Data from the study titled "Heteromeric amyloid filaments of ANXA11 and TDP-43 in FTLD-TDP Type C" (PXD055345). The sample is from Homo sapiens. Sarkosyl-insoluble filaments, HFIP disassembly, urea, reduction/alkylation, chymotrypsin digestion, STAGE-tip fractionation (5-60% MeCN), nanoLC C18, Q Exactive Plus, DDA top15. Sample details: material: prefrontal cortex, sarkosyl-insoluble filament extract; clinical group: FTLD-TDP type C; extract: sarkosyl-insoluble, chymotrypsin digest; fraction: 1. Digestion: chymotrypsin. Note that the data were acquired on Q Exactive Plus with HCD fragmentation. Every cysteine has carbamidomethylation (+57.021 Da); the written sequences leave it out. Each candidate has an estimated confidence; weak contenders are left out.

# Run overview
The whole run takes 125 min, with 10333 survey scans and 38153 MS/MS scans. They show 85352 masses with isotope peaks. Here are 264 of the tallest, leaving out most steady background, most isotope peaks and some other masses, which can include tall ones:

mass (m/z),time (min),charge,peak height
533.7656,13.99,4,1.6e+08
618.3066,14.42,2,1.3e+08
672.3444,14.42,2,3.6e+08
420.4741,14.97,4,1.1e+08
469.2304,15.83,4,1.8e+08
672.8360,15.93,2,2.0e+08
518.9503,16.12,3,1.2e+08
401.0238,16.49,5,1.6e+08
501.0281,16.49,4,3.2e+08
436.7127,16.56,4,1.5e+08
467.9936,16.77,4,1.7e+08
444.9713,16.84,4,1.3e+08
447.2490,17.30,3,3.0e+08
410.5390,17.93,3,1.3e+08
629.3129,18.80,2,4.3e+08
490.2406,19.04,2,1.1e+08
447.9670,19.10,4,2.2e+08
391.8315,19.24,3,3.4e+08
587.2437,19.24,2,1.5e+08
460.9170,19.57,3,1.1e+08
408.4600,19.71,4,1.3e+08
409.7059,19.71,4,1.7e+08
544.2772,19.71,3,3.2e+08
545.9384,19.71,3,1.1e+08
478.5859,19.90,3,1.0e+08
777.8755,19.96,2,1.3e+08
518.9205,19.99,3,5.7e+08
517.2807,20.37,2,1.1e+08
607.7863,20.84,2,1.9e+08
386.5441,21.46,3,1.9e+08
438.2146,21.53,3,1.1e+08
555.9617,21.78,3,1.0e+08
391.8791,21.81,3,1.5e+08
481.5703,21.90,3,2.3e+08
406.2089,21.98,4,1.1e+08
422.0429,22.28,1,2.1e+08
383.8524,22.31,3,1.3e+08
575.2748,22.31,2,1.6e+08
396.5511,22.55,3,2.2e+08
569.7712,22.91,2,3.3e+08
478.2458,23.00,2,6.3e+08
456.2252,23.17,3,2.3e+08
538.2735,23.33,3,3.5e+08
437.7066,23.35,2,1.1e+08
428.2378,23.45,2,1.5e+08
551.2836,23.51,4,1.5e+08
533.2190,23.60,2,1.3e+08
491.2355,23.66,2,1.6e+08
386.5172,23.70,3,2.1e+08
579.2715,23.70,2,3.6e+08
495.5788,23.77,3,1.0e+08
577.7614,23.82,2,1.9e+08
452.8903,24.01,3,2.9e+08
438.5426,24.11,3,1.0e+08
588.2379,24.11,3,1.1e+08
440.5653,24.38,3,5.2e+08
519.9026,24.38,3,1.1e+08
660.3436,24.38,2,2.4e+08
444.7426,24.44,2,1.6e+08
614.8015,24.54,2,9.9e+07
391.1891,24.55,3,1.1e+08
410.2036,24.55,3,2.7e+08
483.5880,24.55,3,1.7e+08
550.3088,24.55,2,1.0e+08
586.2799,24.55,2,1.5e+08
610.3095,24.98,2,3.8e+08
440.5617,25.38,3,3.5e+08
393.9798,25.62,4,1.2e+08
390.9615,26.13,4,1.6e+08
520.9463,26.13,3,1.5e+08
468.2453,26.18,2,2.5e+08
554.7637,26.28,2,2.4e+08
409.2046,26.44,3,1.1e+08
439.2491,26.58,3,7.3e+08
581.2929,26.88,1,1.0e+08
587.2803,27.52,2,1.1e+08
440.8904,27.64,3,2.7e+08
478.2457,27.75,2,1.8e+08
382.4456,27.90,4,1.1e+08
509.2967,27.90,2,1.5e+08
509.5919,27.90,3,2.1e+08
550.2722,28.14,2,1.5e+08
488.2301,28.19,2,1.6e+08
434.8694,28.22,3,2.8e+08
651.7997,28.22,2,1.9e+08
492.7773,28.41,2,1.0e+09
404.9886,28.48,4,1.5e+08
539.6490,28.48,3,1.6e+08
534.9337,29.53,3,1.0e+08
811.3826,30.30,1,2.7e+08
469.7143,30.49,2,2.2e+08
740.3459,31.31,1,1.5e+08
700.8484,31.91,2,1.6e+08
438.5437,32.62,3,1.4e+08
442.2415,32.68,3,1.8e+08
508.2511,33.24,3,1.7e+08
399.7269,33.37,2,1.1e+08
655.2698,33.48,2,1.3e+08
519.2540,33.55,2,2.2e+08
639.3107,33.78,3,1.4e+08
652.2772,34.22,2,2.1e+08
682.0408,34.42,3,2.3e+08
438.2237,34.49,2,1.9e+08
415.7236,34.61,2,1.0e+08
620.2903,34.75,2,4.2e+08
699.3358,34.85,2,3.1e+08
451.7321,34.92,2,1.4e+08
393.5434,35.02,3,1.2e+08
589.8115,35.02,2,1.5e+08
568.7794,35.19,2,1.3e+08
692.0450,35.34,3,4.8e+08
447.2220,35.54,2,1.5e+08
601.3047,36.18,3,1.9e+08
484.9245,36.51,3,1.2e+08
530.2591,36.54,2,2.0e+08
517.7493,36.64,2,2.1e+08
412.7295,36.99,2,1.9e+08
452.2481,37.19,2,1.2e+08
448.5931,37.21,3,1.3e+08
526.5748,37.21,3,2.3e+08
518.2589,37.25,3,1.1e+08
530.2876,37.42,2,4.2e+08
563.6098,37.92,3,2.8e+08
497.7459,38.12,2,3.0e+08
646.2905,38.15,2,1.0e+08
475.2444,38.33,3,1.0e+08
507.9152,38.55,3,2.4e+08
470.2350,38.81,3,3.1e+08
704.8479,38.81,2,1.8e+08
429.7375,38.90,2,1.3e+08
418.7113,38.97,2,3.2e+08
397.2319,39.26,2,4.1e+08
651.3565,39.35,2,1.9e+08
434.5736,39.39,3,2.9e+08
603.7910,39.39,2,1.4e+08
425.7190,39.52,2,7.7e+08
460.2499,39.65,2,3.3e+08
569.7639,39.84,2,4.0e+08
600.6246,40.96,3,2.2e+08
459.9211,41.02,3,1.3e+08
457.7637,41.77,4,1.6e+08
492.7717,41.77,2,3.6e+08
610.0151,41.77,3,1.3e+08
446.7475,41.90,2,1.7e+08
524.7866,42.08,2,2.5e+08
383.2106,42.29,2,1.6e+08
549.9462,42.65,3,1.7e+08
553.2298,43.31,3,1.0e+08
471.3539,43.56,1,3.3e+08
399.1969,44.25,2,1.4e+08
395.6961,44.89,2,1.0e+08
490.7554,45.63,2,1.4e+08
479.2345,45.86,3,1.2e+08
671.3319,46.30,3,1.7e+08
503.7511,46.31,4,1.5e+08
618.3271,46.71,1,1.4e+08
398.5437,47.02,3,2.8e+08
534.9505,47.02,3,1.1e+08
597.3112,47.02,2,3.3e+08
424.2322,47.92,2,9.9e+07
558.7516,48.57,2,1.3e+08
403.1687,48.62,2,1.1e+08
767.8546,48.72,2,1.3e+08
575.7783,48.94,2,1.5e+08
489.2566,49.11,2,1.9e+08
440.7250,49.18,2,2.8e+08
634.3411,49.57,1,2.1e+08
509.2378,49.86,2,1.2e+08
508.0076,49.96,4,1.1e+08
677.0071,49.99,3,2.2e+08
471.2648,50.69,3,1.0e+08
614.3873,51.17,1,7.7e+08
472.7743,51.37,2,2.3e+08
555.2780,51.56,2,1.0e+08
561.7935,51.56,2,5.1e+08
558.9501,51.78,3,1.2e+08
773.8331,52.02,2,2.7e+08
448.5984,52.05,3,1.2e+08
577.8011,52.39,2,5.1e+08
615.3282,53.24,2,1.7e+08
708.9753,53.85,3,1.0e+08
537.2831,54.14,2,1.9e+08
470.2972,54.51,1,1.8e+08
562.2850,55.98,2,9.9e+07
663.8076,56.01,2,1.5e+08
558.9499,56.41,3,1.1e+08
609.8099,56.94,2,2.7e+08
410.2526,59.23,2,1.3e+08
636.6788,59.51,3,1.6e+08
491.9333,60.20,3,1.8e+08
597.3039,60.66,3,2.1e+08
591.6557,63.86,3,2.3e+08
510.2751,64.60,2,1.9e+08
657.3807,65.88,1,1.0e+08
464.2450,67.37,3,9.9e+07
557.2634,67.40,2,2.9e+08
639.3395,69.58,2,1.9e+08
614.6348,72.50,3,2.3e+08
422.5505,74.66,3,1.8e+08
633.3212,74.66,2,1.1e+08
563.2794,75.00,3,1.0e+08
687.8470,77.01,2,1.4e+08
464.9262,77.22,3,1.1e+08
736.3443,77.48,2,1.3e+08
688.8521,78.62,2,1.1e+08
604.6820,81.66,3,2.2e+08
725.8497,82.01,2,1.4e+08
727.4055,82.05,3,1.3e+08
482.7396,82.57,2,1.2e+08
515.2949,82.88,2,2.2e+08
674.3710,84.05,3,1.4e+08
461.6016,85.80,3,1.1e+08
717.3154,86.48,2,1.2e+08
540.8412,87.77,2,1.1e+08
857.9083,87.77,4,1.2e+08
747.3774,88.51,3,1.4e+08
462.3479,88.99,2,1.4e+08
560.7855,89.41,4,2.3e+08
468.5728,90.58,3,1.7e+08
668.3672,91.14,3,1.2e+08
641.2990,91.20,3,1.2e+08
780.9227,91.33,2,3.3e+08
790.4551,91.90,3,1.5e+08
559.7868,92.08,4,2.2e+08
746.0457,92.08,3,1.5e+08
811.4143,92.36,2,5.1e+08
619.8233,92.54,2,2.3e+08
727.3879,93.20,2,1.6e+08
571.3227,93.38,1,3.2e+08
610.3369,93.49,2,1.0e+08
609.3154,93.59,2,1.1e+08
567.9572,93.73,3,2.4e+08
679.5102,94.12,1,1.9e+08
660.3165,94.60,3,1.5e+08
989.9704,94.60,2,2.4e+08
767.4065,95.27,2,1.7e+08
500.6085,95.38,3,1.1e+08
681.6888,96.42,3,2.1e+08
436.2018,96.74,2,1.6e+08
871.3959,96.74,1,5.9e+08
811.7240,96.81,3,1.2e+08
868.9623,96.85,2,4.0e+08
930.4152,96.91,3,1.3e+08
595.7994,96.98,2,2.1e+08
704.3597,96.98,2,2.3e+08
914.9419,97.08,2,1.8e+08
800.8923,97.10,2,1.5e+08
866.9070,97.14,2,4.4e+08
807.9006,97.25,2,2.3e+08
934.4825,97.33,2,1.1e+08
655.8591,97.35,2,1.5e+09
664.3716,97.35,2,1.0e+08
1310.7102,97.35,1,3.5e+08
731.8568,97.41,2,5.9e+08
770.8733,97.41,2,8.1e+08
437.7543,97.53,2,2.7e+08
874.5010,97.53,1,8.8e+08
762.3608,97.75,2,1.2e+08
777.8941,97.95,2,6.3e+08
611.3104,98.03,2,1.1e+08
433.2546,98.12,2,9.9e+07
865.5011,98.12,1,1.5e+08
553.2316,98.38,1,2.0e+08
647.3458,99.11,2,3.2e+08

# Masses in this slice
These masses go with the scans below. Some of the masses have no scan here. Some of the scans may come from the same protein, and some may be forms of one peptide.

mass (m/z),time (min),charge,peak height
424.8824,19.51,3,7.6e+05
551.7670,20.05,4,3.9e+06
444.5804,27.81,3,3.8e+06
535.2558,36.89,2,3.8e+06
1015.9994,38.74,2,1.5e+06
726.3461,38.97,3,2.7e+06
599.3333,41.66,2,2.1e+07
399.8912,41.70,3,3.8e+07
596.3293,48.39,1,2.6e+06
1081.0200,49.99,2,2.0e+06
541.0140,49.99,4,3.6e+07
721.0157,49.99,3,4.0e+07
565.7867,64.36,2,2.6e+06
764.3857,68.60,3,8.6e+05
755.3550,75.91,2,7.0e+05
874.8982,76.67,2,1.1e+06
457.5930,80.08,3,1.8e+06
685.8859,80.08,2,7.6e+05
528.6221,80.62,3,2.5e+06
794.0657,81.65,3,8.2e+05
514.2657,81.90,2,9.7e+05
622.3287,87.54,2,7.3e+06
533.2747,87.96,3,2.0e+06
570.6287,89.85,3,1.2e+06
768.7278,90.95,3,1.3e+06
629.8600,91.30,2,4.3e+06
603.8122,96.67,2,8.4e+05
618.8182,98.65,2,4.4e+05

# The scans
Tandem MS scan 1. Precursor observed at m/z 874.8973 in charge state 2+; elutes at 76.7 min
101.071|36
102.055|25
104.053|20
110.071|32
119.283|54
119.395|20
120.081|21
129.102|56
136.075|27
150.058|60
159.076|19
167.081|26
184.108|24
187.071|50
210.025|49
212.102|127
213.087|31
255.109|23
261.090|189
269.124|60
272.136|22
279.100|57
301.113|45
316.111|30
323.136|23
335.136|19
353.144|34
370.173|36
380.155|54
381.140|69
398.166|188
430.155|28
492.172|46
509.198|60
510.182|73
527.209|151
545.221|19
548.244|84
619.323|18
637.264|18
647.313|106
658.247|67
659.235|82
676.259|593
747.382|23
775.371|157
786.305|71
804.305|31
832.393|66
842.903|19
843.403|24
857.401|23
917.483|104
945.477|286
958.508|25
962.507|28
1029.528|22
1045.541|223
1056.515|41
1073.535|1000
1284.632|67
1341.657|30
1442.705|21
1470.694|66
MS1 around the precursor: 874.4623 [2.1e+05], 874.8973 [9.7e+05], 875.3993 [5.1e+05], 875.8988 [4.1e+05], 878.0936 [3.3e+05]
Fragment assignments: 101.071 -> immonium Q, 102.055 -> immonium E, 104.053 -> immonium M, 120.081 -> immonium F, 150.058 -> y1, 159.076 -> internal GE-CO, 184.108 -> internal PN-CO, 187.071 -> internal GE, 212.102 -> internal PN, 255.109 -> b2-NH3, 261.090 -> y2-H2O, 269.124 -> internal PNG, 272.136 -> b2, 279.100 -> y2, 301.113 -> internal NGE, 316.111 -> internal GEE, 398.166 -> internal PNGE, 430.155 -> internal NGEE, 527.209 -> internal PNGEE, 548.244 -> b4, 647.313 -> b5, 658.247 -> y6-H2O, 659.235 -> y6-NH3, 676.259 -> y6, 775.371 -> b6, 786.305 -> y7-H2O, 832.393 -> b7, 917.483 -> a8, 945.477 -> b8, 1045.541 -> a9, 1056.515 -> b9-NH3, 1073.535 -> b9, 1284.632 -> b11, 1341.657 -> b12, 1442.705 -> a13, 1470.694 -> b13
Leading candidate: DRFEVQGLQPNGEEM (secure, 99%)

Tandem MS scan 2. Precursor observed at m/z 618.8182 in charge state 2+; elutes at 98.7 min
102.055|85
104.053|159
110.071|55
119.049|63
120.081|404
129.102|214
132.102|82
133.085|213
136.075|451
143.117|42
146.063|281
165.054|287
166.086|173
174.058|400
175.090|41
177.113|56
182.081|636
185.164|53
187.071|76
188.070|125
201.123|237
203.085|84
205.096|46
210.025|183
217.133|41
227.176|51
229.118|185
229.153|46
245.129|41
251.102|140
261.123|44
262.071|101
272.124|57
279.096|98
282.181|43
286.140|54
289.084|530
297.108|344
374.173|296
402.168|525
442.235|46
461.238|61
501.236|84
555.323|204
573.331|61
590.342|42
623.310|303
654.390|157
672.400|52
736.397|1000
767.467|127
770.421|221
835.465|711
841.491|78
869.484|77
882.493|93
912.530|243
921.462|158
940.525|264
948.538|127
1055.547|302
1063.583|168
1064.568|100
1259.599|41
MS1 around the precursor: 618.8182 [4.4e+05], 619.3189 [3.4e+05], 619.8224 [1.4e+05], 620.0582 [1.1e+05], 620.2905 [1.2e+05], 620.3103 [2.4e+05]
Fragment assignments: 104.053 -> immonium M, 136.075 -> immonium Y, 146.063 -> a1, 174.058 -> b1, 182.081 -> y1, 187.071 -> internal AD, 201.123 -> internal DL-CO, 229.118 -> internal DL, 279.096 -> y2-H2O, 286.140 -> internal VAD, 289.084 -> b2, 297.108 -> y2, 374.173 -> a3, 402.168 -> b3, 501.236 -> b4, 623.310 -> y5, 736.397 -> y6, 770.421 -> b6, 835.465 -> y7, 841.491 -> a7, 869.484 -> b7, 912.530 -> a8, 940.525 -> b8, 1055.547 -> b9, 1063.583 -> y9
Leading candidate: (ac)-MDLVLRVADY (secure, 99%)

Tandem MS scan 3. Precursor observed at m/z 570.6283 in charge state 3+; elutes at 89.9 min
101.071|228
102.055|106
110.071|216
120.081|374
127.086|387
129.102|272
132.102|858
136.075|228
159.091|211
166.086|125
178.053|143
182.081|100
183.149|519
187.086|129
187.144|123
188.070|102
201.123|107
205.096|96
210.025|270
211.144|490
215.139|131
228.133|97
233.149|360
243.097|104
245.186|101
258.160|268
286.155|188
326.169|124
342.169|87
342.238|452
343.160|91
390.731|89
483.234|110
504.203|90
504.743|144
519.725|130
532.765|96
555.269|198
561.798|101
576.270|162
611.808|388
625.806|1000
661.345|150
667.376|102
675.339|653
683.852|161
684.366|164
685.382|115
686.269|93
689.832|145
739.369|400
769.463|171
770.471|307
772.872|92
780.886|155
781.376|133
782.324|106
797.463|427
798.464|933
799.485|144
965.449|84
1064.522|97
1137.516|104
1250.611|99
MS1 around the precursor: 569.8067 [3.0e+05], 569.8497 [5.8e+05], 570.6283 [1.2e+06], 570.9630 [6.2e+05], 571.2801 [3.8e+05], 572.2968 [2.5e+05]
Fragment assignments: 101.071 -> immonium Q, 102.055 -> immonium E, 110.071 -> immonium H, 132.102 -> y1, 159.091 -> immonium W, 215.139 -> y2-H2O, 233.149 -> y2, 258.160 -> a2, 286.155 -> b2, 504.743 -> b7²⁺, 625.806 -> b9²⁺, 675.339 -> b10²⁺, 685.382 -> y6-NH3, 739.369 -> b11²⁺, 780.886 -> b12-H2O²⁺, 781.376 -> b12-NH3²⁺, 1137.516 -> b8, 1250.611 -> b9
Leading candidate: VWDWQRHEIVQTL (secure, 98%)

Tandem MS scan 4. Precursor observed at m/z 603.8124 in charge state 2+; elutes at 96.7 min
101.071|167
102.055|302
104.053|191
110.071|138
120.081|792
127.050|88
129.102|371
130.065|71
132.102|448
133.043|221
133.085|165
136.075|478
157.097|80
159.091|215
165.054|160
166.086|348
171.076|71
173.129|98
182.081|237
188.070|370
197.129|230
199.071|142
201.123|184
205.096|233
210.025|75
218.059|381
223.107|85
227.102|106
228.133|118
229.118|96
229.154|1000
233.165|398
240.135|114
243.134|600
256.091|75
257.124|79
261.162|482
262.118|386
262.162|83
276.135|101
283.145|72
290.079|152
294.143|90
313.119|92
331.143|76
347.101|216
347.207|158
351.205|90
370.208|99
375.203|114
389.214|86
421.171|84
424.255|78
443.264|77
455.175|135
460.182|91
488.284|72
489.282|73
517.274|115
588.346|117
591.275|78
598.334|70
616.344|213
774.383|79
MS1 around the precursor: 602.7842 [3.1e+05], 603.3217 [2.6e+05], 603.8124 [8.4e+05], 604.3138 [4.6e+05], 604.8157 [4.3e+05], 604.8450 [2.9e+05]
Fragment assignments: 102.055 -> immonium E, 120.081 -> immonium F, 132.102 -> y1, 133.043 -> immonium C(cam), 228.133 -> internal VGA, 233.165 -> a2, 243.134 -> y2-H2O, 257.124 -> internal GAGA, 261.162 -> b2, 331.143 -> internal IGC, 347.101 -> internal GCE, 421.171 -> y3, 460.182 -> y4-H2O, 488.284 -> b5, 588.346 -> a7, 591.275 -> y5, 598.334 -> b7-H2O, 616.344 -> b7
Leading candidate: FLVGAGAIGCEL (probable, 90%)

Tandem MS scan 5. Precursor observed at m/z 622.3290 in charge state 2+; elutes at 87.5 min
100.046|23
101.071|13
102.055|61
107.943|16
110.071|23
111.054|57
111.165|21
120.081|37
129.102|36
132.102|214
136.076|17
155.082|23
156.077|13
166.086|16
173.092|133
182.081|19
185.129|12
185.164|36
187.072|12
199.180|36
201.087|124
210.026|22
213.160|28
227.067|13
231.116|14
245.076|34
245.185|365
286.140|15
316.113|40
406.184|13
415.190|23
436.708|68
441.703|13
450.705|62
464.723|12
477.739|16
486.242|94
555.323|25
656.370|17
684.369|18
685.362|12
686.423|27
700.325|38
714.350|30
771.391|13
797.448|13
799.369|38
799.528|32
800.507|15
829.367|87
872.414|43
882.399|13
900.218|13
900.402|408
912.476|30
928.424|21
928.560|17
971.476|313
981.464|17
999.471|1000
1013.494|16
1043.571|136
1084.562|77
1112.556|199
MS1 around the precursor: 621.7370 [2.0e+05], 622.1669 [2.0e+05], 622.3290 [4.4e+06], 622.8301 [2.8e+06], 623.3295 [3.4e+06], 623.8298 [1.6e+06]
Fragment assignments: 102.055 -> immonium E, 132.102 -> y1, 173.092 -> a2, 185.164 -> internal VL-CO, 187.072 -> internal DA, 201.087 -> b2, 213.160 -> internal VL, 227.067 -> internal ED-H2O, 245.076 -> internal ED, 245.185 -> y2, 286.140 -> internal DAV, 316.113 -> b3, 406.184 -> b7-H2O²⁺, 415.190 -> b7²⁺, 441.703 -> b8-H2O²⁺, 450.705 -> b8²⁺, 686.423 -> y6, 829.367 -> b7, 872.414 -> a8, 882.399 -> b8-H2O, 900.402 -> b8, 971.476 -> a9, 981.464 -> b9-H2O, 999.471 -> b9, 1043.571 -> y9, 1084.562 -> a10, 1112.556 -> b10
Leading candidate: AEDELRDAVLL (secure, 99%)

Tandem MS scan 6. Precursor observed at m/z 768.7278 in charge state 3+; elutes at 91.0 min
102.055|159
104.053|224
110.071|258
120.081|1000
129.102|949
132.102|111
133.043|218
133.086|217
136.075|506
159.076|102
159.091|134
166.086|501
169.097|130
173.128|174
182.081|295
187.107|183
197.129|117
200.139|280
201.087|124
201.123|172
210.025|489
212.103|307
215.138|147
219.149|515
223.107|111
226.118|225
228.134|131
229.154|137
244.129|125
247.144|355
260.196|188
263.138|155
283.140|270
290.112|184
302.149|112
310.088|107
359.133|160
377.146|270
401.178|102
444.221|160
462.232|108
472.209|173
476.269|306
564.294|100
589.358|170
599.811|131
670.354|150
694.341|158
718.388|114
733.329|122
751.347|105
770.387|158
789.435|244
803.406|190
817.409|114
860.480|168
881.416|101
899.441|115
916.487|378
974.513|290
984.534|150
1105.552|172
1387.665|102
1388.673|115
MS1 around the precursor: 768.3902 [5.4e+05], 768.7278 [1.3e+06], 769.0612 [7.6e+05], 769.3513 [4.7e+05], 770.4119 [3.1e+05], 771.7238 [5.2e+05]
Fragment assignments: 102.055 -> immonium E, 104.053 -> immonium M, 120.081 -> immonium F, 132.102 -> y1, 219.149 -> a2, 247.144 -> b2, 260.196 -> y2, 283.140 -> internal PNA, 476.269 -> y4, 564.294 -> b10²⁺, 589.358 -> y5, 599.811 -> b11²⁺, 694.341 -> y13²⁺, 718.388 -> y6, 789.435 -> y7, 803.406 -> b7, 860.480 -> y8, 916.487 -> b8, 974.513 -> y9, 1105.552 -> y10, 1387.665 -> y13, 1388.673 -> y13 M+1
Leading candidate: VFANKQDLPNAMNAAEITDKL at M+1 (secure, 99%)

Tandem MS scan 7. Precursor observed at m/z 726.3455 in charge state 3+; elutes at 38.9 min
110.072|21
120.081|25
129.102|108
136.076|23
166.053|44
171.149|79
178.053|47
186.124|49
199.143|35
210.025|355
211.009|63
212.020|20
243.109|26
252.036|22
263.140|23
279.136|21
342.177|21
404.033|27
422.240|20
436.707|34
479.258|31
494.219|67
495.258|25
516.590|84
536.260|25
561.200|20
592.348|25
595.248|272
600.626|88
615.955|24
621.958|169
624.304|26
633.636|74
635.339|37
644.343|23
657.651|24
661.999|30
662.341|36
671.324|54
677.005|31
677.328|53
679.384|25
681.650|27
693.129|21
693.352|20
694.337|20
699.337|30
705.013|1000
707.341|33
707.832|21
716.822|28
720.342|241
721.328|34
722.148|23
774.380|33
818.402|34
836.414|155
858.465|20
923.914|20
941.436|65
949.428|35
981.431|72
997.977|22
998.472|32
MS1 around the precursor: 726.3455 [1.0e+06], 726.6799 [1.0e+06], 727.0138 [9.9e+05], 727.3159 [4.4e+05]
Fragment assignments: 166.053 -> y1, 171.149 -> a2, 199.143 -> b2, 279.136 -> y2, 536.260 -> b9²⁺, 621.958 -> y15³⁺, 705.013 -> precursor-CH4SO³⁺, 707.341 -> b12²⁺, 720.342 -> precursor-H2O³⁺, 774.380 -> y12²⁺, 923.914 -> y15-NH3²⁺, 941.436 -> b16-NH3²⁺, 981.431 -> y16-NH3²⁺, 997.977 -> b17-NH3²⁺, 998.472 -> b17-NH3²⁺ M+1
Leading candidate: VVDSNDRERVNEAREELM(ox) (favoured, 75%)

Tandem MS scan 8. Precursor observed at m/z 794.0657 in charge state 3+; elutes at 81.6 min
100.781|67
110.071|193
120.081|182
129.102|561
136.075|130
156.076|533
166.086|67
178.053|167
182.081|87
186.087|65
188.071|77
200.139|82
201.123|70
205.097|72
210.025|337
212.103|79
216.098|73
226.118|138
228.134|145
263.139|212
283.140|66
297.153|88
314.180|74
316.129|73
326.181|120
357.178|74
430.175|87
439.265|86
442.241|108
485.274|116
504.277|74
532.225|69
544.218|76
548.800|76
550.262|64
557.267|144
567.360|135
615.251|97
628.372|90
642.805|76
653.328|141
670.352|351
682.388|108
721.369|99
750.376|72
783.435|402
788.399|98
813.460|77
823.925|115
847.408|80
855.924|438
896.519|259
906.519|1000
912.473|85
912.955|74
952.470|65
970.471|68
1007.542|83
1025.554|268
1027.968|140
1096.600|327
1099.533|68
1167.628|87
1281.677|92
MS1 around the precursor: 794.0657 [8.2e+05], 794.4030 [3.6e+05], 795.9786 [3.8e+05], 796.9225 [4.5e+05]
Fragment assignments: 110.071 -> immonium H, 156.076 -> y1, 186.087 -> b2, 212.103 -> internal PN, 283.140 -> internal PNA, 297.153 -> b3-NH3, 314.180 -> b3, 326.181 -> y3, 357.178 -> internal QDL, 430.175 -> internal PNAM(ox), 439.265 -> y4, 442.241 -> b4, 485.274 -> internal KQDL, 504.277 -> y9-H2O²⁺, 544.218 -> internal PNAM(ox)N, 548.800 -> y10²⁺, 550.262 -> b10²⁺, 557.267 -> b5, 567.360 -> y5, 615.251 -> internal PNAM(ox)NA, 642.805 -> b12²⁺, 653.328 -> b6-NH3, 670.352 -> b6, 682.388 -> y6, 750.376 -> y14²⁺, 783.435 -> y7, 788.399 -> precursor-NH3³⁺, 823.925 -> y16-CH4SO²⁺, 847.408 -> y16-NH3²⁺, 855.924 -> y16²⁺, 896.519 -> y8, 912.473 -> y17²⁺, 952.470 -> b9, 1007.542 -> y9-H2O, 1025.554 -> y9, 1096.600 -> y10, 1099.533 -> b10, 1167.628 -> y11, 1281.677 -> y12
Leading candidate: ANKQDLPNAM(ox)NAAEITDKLGLH (secure, 99%)

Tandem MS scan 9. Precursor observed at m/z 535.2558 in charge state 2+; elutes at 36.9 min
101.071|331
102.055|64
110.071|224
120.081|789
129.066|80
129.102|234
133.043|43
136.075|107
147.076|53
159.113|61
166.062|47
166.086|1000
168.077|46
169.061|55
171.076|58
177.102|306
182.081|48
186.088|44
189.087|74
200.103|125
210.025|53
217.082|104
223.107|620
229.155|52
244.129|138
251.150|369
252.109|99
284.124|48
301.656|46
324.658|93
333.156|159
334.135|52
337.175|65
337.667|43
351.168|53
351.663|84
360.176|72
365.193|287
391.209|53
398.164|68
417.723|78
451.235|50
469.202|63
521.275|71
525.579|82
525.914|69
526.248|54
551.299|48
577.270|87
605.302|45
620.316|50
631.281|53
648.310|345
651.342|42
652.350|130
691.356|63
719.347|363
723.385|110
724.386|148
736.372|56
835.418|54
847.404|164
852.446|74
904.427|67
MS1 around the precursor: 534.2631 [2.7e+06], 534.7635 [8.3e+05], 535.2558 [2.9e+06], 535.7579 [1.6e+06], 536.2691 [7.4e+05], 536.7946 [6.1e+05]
Fragment assignments: 101.071 -> immonium Q, 110.071 -> immonium H, 120.081 -> immonium F, 166.086 -> y1, 186.088 -> internal QG, 200.103 -> internal AQ, 223.107 -> y2, 251.150 -> b2, 252.109 -> internal HN, 284.124 -> internal PDA, 324.658 -> b6²⁺, 333.156 -> y3-H2O, 334.135 -> y3-NH3, 351.168 -> y3, 351.663 -> b7-NH3²⁺, 360.176 -> b7²⁺, 365.193 -> b3, 398.164 -> internal NPDA, 526.248 -> precursor-H2O²⁺, 577.270 -> b5, 620.316 -> a6, 631.281 -> b6-NH3, 648.310 -> b6, 691.356 -> a7, 719.347 -> b7, 847.404 -> b8, 904.427 -> b9
Leading candidate: LHNPDAAQGF (secure, 98%)

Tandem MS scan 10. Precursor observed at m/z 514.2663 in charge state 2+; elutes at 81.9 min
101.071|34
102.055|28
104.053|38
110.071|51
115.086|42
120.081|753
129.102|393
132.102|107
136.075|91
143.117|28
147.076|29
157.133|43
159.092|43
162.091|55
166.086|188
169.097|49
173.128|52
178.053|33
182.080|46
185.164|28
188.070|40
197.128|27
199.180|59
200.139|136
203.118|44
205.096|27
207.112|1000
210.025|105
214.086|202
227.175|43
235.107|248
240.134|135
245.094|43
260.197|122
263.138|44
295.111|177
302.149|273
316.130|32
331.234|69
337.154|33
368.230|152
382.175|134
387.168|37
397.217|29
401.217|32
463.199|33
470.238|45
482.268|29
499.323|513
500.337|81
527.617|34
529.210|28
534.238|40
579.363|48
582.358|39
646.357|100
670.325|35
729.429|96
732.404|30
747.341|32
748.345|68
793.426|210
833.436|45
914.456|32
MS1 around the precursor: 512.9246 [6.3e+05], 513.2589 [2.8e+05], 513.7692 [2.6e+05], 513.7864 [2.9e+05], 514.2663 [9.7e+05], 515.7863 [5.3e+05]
Fragment assignments: 104.053 -> immonium M, 120.081 -> immonium F, 132.102 -> y1, 169.097 -> internal PA, 200.139 -> internal AK, 207.112 -> a2, 235.107 -> b2, 240.134 -> internal PAA, 245.094 -> internal M(ox)P, 260.197 -> y2, 295.111 -> internal FM(ox), 316.130 -> internal M(ox)PA, 331.234 -> y3, 368.230 -> internal PAAK, 382.175 -> b3, 387.168 -> internal M(ox)PAA, 397.217 -> y7²⁺, 463.199 -> internal FM(ox)PA, 482.268 -> precursor-CH4SO²⁺, 499.323 -> y5, 529.210 -> b4, 582.358 -> y6-CH4SO, 646.357 -> y6, 729.429 -> y7-CH4SO, 793.426 -> y7
Leading candidate: SFFM(ox)PAAKL (secure, 99%)

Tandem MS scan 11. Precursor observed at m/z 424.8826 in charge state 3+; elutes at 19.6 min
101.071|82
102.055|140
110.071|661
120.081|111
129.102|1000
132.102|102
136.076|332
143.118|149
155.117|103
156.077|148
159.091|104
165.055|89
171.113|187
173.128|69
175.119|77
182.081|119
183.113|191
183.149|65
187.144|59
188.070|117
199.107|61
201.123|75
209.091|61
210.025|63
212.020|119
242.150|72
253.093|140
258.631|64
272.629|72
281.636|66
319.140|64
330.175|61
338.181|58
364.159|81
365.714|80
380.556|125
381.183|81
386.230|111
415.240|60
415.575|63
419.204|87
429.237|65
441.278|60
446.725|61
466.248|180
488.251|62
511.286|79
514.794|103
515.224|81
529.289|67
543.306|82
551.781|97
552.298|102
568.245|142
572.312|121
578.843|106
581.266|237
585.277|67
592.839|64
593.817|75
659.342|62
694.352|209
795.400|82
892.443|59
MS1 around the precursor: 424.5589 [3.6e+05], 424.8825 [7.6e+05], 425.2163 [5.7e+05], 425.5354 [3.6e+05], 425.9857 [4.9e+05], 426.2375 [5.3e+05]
Fragment assignments: 102.055 -> immonium E, 110.071 -> immonium H, 136.076 -> immonium Y, 182.081 -> y1, 281.636 -> b5-NH3²⁺, 338.181 -> y2, 364.159 -> b3-NH3, 381.183 -> b3, 419.204 -> precursor-NH3³⁺, 446.725 -> y7²⁺, 581.266 -> y4, 694.352 -> y5, 795.400 -> y6, 892.443 -> y7
Leading candidate: KDHPTLNERY (secure, 99%)

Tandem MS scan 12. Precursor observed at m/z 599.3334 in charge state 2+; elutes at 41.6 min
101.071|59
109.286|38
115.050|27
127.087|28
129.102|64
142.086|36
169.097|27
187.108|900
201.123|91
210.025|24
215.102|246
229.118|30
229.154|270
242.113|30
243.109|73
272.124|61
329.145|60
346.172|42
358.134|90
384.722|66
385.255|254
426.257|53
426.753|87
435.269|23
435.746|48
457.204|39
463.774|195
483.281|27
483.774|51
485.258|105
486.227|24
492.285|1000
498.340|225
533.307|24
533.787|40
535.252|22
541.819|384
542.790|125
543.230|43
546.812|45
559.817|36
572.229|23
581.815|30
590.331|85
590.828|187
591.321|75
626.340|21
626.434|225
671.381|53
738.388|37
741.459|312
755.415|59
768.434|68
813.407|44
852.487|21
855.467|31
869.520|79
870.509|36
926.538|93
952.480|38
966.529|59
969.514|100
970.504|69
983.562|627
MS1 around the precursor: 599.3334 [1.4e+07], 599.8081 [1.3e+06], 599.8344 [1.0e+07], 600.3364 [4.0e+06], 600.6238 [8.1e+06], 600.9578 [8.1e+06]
Fragment assignments: 101.071 -> immonium Q, 115.050 -> internal GG, 187.108 -> a2, 215.102 -> b2, 229.154 -> y2, 243.109 -> internal GGQ, 272.124 -> b3, 329.145 -> b4, 358.134 -> internal GGQD, 385.255 -> y3, 426.257 -> y7-H2O²⁺, 426.753 -> y7-NH3²⁺, 457.204 -> b5, 463.774 -> y8²⁺, 483.281 -> y9-H2O²⁺, 483.774 -> y9-NH3²⁺, 485.258 -> b9²⁺, 492.285 -> y9²⁺, 498.340 -> y4, 533.307 -> y10-NH3²⁺, 533.787 -> b10²⁺, 541.819 -> y10²⁺, 572.229 -> b6, 590.331 -> precursor-H2O²⁺, 626.434 -> y5, 741.459 -> y6, 813.407 -> b8, 852.487 -> y7-NH3, 869.520 -> y7, 926.538 -> y8, 952.480 -> b9-NH3, 966.529 -> y9-NH3, 969.514 -> b9, 983.562 -> y9
Leading candidate: DVGGQDKIRPL (secure, 99%)

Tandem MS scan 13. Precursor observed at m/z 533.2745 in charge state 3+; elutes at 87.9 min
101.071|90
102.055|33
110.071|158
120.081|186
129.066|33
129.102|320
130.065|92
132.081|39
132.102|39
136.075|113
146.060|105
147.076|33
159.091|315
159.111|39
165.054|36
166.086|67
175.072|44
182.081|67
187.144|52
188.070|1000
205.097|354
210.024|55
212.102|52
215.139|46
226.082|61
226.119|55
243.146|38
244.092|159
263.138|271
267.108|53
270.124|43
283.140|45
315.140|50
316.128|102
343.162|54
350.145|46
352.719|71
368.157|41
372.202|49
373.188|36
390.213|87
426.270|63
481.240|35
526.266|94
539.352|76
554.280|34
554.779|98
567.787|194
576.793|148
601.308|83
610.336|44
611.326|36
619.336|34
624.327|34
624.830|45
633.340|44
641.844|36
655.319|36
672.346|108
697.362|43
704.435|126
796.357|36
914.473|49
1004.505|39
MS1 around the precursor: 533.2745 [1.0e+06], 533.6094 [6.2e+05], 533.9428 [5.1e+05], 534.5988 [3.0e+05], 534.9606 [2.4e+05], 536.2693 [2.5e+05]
Fragment assignments: 101.071 -> immonium Q, 102.055 -> immonium E, 110.071 -> immonium H, 120.081 -> immonium F, 159.091 -> immonium W, 205.097 -> y1, 226.119 -> b2-NH3, 243.146 -> b2, 283.140 -> internal PNA, 316.128 -> y2-NH3, 350.145 -> internal EHT-H2O, 368.157 -> internal EHT, 372.202 -> b3-H2O, 373.188 -> b3-NH3, 390.213 -> b3, 481.240 -> internal IEHT, 526.266 -> b9²⁺, 567.787 -> b10-H2O²⁺, 576.793 -> b10²⁺, 601.308 -> b5, 624.327 -> b11-H2O²⁺, 624.830 -> b11-H2O²⁺ M+1, 633.340 -> b11²⁺, 655.319 -> b6-NH3, 672.346 -> b6, 697.362 -> b12²⁺, 796.357 -> y6-NH3, 914.473 -> b8
Leading candidate: KNFPNAIEHTLQW (secure, 99%)

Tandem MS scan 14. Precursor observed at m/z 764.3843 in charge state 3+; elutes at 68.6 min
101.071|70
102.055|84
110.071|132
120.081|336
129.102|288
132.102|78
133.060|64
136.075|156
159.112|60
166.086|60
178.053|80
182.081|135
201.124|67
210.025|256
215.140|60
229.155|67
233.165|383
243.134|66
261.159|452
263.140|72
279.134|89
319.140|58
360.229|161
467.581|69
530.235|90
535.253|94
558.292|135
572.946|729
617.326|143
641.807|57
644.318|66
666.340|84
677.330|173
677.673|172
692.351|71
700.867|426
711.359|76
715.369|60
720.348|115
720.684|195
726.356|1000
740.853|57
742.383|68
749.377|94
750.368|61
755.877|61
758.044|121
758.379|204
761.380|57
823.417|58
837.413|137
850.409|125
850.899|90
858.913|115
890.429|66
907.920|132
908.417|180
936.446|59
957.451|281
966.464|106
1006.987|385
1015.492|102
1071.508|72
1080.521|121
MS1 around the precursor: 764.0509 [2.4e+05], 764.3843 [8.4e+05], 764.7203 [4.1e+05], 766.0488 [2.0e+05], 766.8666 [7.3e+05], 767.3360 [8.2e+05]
Fragment assignments: 102.055 -> immonium E, 120.081 -> immonium F, 132.102 -> y1, 233.165 -> a2, 243.134 -> y2-H2O, 261.159 -> b2, 360.229 -> b3, 558.292 -> y9²⁺, 617.326 -> y5, 666.340 -> b11²⁺, 677.330 -> y17³⁺, 692.351 -> y11-NH3²⁺, 700.867 -> y11²⁺, 726.356 -> y18³⁺, 749.377 -> y12-H2O²⁺, 758.044 -> precursor-H2O³⁺, 758.379 -> y12²⁺, 837.413 -> b14²⁺, 850.409 -> y14-NH3²⁺, 858.913 -> y14²⁺, 890.429 -> b8, 907.920 -> y15-NH3²⁺, 908.417 -> y15-NH3²⁺ M+1, 957.451 -> y16-NH3²⁺, 1006.987 -> b17-NH3²⁺, 1015.492 -> b17²⁺, 1071.508 -> b18-NH3²⁺, 1080.521 -> y18-NH3²⁺
Leading candidate: IFVVDSNDRERVNEAREEL at M+1 (secure, 99%)

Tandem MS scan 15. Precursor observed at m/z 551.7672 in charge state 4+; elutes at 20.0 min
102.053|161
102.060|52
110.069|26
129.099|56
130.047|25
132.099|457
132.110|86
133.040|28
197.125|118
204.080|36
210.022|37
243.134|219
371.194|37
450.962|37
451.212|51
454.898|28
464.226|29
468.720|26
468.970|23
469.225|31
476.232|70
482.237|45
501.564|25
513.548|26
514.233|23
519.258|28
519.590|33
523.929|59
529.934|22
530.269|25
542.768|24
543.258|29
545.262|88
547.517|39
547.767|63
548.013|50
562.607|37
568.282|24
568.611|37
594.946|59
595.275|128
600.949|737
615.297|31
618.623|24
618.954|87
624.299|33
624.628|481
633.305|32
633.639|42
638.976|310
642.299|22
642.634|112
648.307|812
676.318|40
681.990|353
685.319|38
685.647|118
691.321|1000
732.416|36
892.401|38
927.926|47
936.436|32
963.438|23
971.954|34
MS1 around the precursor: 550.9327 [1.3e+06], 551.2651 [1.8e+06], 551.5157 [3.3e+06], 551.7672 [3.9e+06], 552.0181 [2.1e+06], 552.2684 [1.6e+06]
Fragment assignments: 204.080 -> a2, 243.134 -> y2-H2O, 519.590 -> b13³⁺, 562.607 -> b14³⁺, 600.949 -> b15³⁺, 624.628 -> b16³⁺, 648.307 -> b17³⁺, 691.321 -> b18³⁺, 892.401 -> b15-NH3²⁺, 927.926 -> b16-NH3²⁺, 936.436 -> b16²⁺, 963.438 -> b17-NH3²⁺, 971.954 -> b17²⁺
Leading candidate: CAQHGRPPRPRNEEDAAEL at M+1 (uncertain, 60%)

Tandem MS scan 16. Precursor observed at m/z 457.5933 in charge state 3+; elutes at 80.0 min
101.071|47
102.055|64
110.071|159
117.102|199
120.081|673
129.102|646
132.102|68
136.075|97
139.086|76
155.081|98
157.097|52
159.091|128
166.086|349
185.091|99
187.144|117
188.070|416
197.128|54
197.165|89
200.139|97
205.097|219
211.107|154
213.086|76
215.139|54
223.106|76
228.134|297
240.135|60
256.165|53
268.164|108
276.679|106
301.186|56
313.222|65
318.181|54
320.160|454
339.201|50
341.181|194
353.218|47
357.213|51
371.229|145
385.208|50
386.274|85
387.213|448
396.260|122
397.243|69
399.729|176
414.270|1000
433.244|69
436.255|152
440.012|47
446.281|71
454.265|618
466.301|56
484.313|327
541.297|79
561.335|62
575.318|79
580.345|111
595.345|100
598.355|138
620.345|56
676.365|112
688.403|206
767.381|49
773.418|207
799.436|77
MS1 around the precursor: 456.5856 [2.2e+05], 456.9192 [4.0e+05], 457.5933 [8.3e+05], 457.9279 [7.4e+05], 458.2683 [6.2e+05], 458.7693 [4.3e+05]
Fragment assignments: 120.081 -> immonium F, 166.086 -> y1, 200.139 -> b2, 205.097 -> y2-H2O, 223.106 -> y2, 256.165 -> b5²⁺, 268.164 -> internal LPG, 301.186 -> b3, 320.160 -> y3, 339.201 -> b7-H2O²⁺, 341.181 -> internal PDK, 357.213 -> internal DKL, 386.274 -> a4, 387.213 -> y7²⁺, 396.260 -> b4-H2O, 397.243 -> b4-NH3, 414.270 -> b4, 433.244 -> y4, 454.265 -> internal PDKL, 561.335 -> y5, 580.345 -> b6-H2O, 598.355 -> b6, 676.365 -> y6, 773.418 -> y7
Leading candidate: KATLPSPDKLPGF (secure, 99%)

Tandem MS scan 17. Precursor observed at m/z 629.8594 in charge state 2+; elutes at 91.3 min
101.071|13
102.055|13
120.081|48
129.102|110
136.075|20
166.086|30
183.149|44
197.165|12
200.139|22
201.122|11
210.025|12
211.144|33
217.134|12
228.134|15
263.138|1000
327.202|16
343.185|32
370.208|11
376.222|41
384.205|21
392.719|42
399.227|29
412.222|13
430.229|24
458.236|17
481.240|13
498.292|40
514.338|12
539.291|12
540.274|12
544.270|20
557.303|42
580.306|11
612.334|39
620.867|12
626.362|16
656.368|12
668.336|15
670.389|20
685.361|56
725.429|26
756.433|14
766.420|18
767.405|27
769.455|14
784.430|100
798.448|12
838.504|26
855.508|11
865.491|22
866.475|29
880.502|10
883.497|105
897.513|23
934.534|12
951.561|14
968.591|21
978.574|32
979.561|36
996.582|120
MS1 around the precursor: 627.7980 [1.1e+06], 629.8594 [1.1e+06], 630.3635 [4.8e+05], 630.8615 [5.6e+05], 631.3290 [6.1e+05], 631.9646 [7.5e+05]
Fragment assignments: 101.071 -> immonium Q, 120.081 -> immonium F, 166.086 -> y1, 183.149 -> internal IP-CO, 200.139 -> internal VQ-CO, 211.144 -> internal IP, 228.134 -> internal VQ, 263.138 -> y2, 327.202 -> internal VQV, 343.185 -> b7²⁺, 376.222 -> y3, 384.205 -> b8-NH3²⁺, 392.719 -> b8²⁺, 458.236 -> b5, 539.291 -> b6-H2O, 540.274 -> b6-NH3, 557.303 -> b6, 668.336 -> b7-NH3, 685.361 -> b7, 756.433 -> a8, 766.420 -> b8-H2O, 767.405 -> b8-NH3, 784.430 -> b8, 855.508 -> a9, 865.491 -> b9-H2O, 866.475 -> b9-NH3, 883.497 -> b9, 968.591 -> a10, 978.574 -> b10-H2O, 979.561 -> b10-NH3, 996.582 -> b10
Leading candidate: GTKGNVQVVIPF (secure, 99%)

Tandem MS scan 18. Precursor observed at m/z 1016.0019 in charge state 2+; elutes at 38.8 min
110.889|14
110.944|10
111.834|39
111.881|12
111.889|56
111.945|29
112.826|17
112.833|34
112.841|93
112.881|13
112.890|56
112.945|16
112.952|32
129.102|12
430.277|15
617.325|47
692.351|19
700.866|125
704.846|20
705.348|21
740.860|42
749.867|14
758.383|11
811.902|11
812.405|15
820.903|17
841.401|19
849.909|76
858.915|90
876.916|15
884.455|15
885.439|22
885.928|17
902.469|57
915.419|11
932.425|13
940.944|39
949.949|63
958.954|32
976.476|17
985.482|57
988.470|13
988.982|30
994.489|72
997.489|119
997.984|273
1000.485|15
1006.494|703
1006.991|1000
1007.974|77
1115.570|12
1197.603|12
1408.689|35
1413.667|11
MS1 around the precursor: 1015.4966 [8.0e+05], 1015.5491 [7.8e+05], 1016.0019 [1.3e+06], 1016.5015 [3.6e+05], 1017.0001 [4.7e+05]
Fragment assignments: 617.325 -> y5, 692.351 -> y11-NH3²⁺, 700.866 -> y11²⁺, 749.867 -> y12-NH3²⁺, 758.383 -> y12²⁺, 811.902 -> b14-H2O²⁺, 812.405 -> b14-NH3²⁺, 820.903 -> b14²⁺, 849.909 -> y14-H2O²⁺, 858.915 -> y14²⁺, 876.916 -> b15-NH3²⁺, 885.439 -> b15²⁺, 915.419 -> b8, 940.944 -> b16-H2O²⁺, 949.949 -> b16²⁺, 1006.494 -> precursor-H2O²⁺, 1006.991 -> precursor-NH3²⁺, 1115.570 -> y9, 1413.667 -> b12
Leading candidate: VVDSNDRERVNEAREEL at M+1 (secure, 99%)

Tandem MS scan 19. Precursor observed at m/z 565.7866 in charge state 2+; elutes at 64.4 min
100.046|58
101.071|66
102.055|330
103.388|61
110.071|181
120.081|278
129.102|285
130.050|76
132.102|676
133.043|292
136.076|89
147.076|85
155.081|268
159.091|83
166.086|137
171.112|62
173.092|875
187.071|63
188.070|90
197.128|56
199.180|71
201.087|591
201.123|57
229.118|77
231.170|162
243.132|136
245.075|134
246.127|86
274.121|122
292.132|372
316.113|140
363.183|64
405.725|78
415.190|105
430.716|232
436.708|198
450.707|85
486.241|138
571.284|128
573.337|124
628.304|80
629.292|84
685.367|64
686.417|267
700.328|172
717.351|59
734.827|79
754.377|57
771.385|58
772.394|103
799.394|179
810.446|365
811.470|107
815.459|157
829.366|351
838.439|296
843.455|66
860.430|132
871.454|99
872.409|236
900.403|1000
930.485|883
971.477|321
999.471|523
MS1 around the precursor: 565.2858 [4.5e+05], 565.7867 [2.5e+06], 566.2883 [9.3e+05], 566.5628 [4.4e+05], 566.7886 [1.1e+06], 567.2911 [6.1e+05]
Against scan 5, the neutral mass is about 113.08 Da lighter. Shared peaks include that scan's b2, b3, b7, b7²⁺, b8, b8²⁺, b9 and y1. Moved by the same mass: scan 5's y6 to 573.337 (y5 here), y9 to 930.485 (y8 here).
Fragment assignments: 102.055 -> immonium E, 132.102 -> y1, 171.112 -> internal AV, 173.092 -> a2, 187.071 -> internal DA, 201.087 -> b2, 231.170 -> y2, 243.132 -> internal EL, 245.075 -> internal ED, 316.113 -> b3, 415.190 -> b7²⁺, 450.707 -> b8²⁺, 573.337 -> y5, 686.417 -> y6, 815.459 -> y7, 829.366 -> b7, 872.409 -> a8, 900.403 -> b8, 930.485 -> y8, 971.477 -> a9, 999.471 -> b9
Leading candidate: AEDELRDAVL (secure, 99%)

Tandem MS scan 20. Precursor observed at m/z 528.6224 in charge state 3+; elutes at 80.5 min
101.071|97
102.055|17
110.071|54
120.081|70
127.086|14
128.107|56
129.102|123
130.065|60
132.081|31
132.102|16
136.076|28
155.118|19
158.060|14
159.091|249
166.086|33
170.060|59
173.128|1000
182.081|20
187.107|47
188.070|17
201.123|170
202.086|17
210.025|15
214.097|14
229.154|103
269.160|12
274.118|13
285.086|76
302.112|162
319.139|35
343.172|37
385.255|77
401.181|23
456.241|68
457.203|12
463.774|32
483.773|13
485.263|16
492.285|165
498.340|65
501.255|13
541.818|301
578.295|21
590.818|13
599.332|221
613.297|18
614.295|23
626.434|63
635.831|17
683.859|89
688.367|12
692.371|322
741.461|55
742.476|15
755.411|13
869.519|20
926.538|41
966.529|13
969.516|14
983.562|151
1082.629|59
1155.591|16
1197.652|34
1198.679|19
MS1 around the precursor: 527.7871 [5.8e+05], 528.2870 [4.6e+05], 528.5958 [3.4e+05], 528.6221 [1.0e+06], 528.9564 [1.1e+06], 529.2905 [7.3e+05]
Compared with scan 12, the neutral mass is about 386.19 Da heavier. The peaks in common include that scan's y5, y6, y7, y8, y8²⁺, y9, y9²⁺ and y10²⁺.
Fragment assignments: 101.071 -> immonium Q, 132.102 -> y1, 159.091 -> immonium W, 173.128 -> a2, 201.123 -> b2, 229.154 -> y2, 274.118 -> internal WD-CO, 302.112 -> internal WD, 385.255 -> y3, 401.181 -> internal VWD, 463.774 -> y8²⁺, 483.773 -> y9-NH3²⁺, 492.285 -> y9²⁺, 498.340 -> y4, 541.818 -> y10²⁺, 590.818 -> y11-NH3²⁺, 599.332 -> y11²⁺, 626.434 -> y5, 683.859 -> y12-NH3²⁺, 692.371 -> y12²⁺, 741.461 -> y6, 869.519 -> y7, 926.538 -> y8, 966.529 -> y9-NH3, 983.562 -> y9, 1082.629 -> y10, 1197.652 -> y11
Leading candidate: TVWDVGGQDKIRPL (secure, 99%)

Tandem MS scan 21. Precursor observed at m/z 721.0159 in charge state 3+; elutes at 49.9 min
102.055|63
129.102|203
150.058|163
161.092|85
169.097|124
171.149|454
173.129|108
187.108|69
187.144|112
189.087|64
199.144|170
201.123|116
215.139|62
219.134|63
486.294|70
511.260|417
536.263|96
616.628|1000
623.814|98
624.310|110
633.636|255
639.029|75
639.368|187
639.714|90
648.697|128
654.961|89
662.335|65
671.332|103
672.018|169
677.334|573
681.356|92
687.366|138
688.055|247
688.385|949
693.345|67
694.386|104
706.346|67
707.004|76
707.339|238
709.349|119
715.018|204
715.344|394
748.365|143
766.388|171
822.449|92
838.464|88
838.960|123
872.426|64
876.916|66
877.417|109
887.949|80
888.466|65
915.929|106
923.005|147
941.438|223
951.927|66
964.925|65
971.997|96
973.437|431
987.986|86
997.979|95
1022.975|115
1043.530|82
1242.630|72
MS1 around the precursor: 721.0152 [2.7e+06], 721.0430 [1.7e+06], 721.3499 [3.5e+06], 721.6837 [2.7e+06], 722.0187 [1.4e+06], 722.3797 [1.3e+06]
Fragment assignments: 102.055 -> immonium E, 150.058 -> y1, 171.149 -> a2, 199.144 -> b2, 536.263 -> b9²⁺, 616.628 -> y15³⁺, 623.814 -> y10²⁺, 677.334 -> y5, 707.339 -> b12²⁺, 715.018 -> precursor-H2O³⁺, 715.344 -> precursor-NH3³⁺, 748.365 -> y6, 766.388 -> y12²⁺, 876.916 -> b15-NH3²⁺, 877.417 -> y7, 915.929 -> y15-NH3²⁺, 941.438 -> b16-NH3²⁺, 973.437 -> y8-H2O, 997.979 -> b17-NH3²⁺, 1022.975 -> y17-NH3²⁺
Leading candidate: VVDSNDRERVNEAREELM (probable, 90%)

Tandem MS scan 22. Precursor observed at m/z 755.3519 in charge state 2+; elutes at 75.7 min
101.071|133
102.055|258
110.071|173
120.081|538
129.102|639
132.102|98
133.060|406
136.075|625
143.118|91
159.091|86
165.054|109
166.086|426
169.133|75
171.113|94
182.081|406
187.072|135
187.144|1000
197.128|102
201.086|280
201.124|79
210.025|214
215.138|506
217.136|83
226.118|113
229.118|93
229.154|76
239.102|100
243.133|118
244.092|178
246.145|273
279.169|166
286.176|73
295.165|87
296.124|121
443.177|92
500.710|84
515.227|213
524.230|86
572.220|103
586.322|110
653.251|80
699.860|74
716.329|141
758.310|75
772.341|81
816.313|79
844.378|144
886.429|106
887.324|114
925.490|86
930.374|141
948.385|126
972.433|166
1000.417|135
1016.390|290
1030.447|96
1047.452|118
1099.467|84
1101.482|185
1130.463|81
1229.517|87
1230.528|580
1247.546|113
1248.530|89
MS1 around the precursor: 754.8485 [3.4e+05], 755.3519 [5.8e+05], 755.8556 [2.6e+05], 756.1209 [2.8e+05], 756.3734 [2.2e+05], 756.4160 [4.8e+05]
Fragment assignments: 101.071 -> immonium Q, 102.055 -> immonium E, 110.071 -> immonium H, 120.081 -> immonium F, 136.075 -> immonium Y, 166.086 -> y1, 187.144 -> a2, 197.128 -> b2-H2O, 215.138 -> b2, 279.169 -> y2, 286.176 -> b3, 844.378 -> b7, 972.433 -> b8, 1101.482 -> b9, 1230.528 -> b10
Leading candidate: TLAEYHEQEEIF at M+1 (secure, 99%)

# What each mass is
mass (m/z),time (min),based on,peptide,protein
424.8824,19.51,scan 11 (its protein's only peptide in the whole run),KDHPTLNERY,TLK1 (rests on one peptide)
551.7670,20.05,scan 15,CAQHGRPPRPRNEEDAAEL at M+1 (uncertain),"UBA1, if the peptide is right"
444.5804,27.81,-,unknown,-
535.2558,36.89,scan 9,LHNPDAAQGF,SELENBP1
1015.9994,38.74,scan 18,VVDSNDRERVNEAREEL at M+1,ARF1 (or a close relative)
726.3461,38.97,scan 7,VVDSNDRERVNEAREELM(ox) (uncertain),"ARF1 (or a close relative), if the peptide is right"
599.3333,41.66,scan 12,DVGGQDKIRPL,ARF1 (or a close relative)
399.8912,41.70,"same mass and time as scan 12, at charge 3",DVGGQDKIRPL,ARF1 (or a close relative)
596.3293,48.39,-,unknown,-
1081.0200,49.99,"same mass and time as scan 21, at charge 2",VVDSNDRERVNEAREELM,ARF1 (or a close relative)
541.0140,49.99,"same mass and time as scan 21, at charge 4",VVDSNDRERVNEAREELM,ARF1 (or a close relative)
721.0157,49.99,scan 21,VVDSNDRERVNEAREELM,ARF1 (or a close relative)
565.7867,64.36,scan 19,AEDELRDAVL,ARF1 (or a close relative)
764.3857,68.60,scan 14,IFVVDSNDRERVNEAREEL at M+1,ARF1 (or a close relative)
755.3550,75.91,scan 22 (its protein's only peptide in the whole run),TLAEYHEQEEIF at M+1,TLK1 (or a close relative) (rests on one peptide)
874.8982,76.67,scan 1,DRFEVQGLQPNGEEM,UBA1
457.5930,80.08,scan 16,KATLPSPDKLPGF,UBA1
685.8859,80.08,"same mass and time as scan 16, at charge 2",KATLPSPDKLPGF,UBA1
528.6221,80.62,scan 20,TVWDVGGQDKIRPL,ARF1 (or a close relative)
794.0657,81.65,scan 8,ANKQDLPNAM(ox)NAAEITDKLGLH,ARF1 (or a close relative)
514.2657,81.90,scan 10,SFFM(ox)PAAKL,UBA1
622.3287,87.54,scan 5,AEDELRDAVLL,ARF1 (or a close relative)
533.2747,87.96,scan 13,KNFPNAIEHTLQW,UBA1
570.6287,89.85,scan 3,VWDWQRHEIVQTL,SELENBP1
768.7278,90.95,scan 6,VFANKQDLPNAMNAAEITDKL at M+1,ARF1 (or a close relative)
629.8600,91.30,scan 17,GTKGNVQVVIPF,UBA1
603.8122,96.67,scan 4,FLVGAGAIGCEL,UBA1
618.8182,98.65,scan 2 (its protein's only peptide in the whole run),(ac)-MDLVLRVADY,SC5D (rests on one peptide)

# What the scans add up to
- Scans 1, 4, 10, 13, 16 and 17: 6 peptides of Ubiquitin-like modifier-activating enzyme 1 (UBA1, P22314). These scans cover residues 472-483, 602-613, 635-647, 830-842, 956-970 and 999-1007 of its 1058 residues. Scan 15 may belong here too.
- Scans 3 and 9: 2 peptides of Methanethiol oxidase (SELENBP1, Q13228). These scans cover residues 230-242 and 256-265 of its 472 residues.
- Scans 5, 6, 8, 12, 14, 18, 19, 20 and 21: 9 peptides of ADP-ribosylation factor 1 (ARF1, P84077). These scans cover residues 64-77, 89-108 and 112-146 of its 181 residues. Each could also come from a close relative. Scan 7 may belong here too.
- Scans 11 and 22: 2 peptides of Serine/threonine-protein kinase tousled-like 1 (TLK1, Q9UKI8). These scans cover residues 392-403 and 447-456 of its 766 residues. 1 of the peptides could also come from a close relative.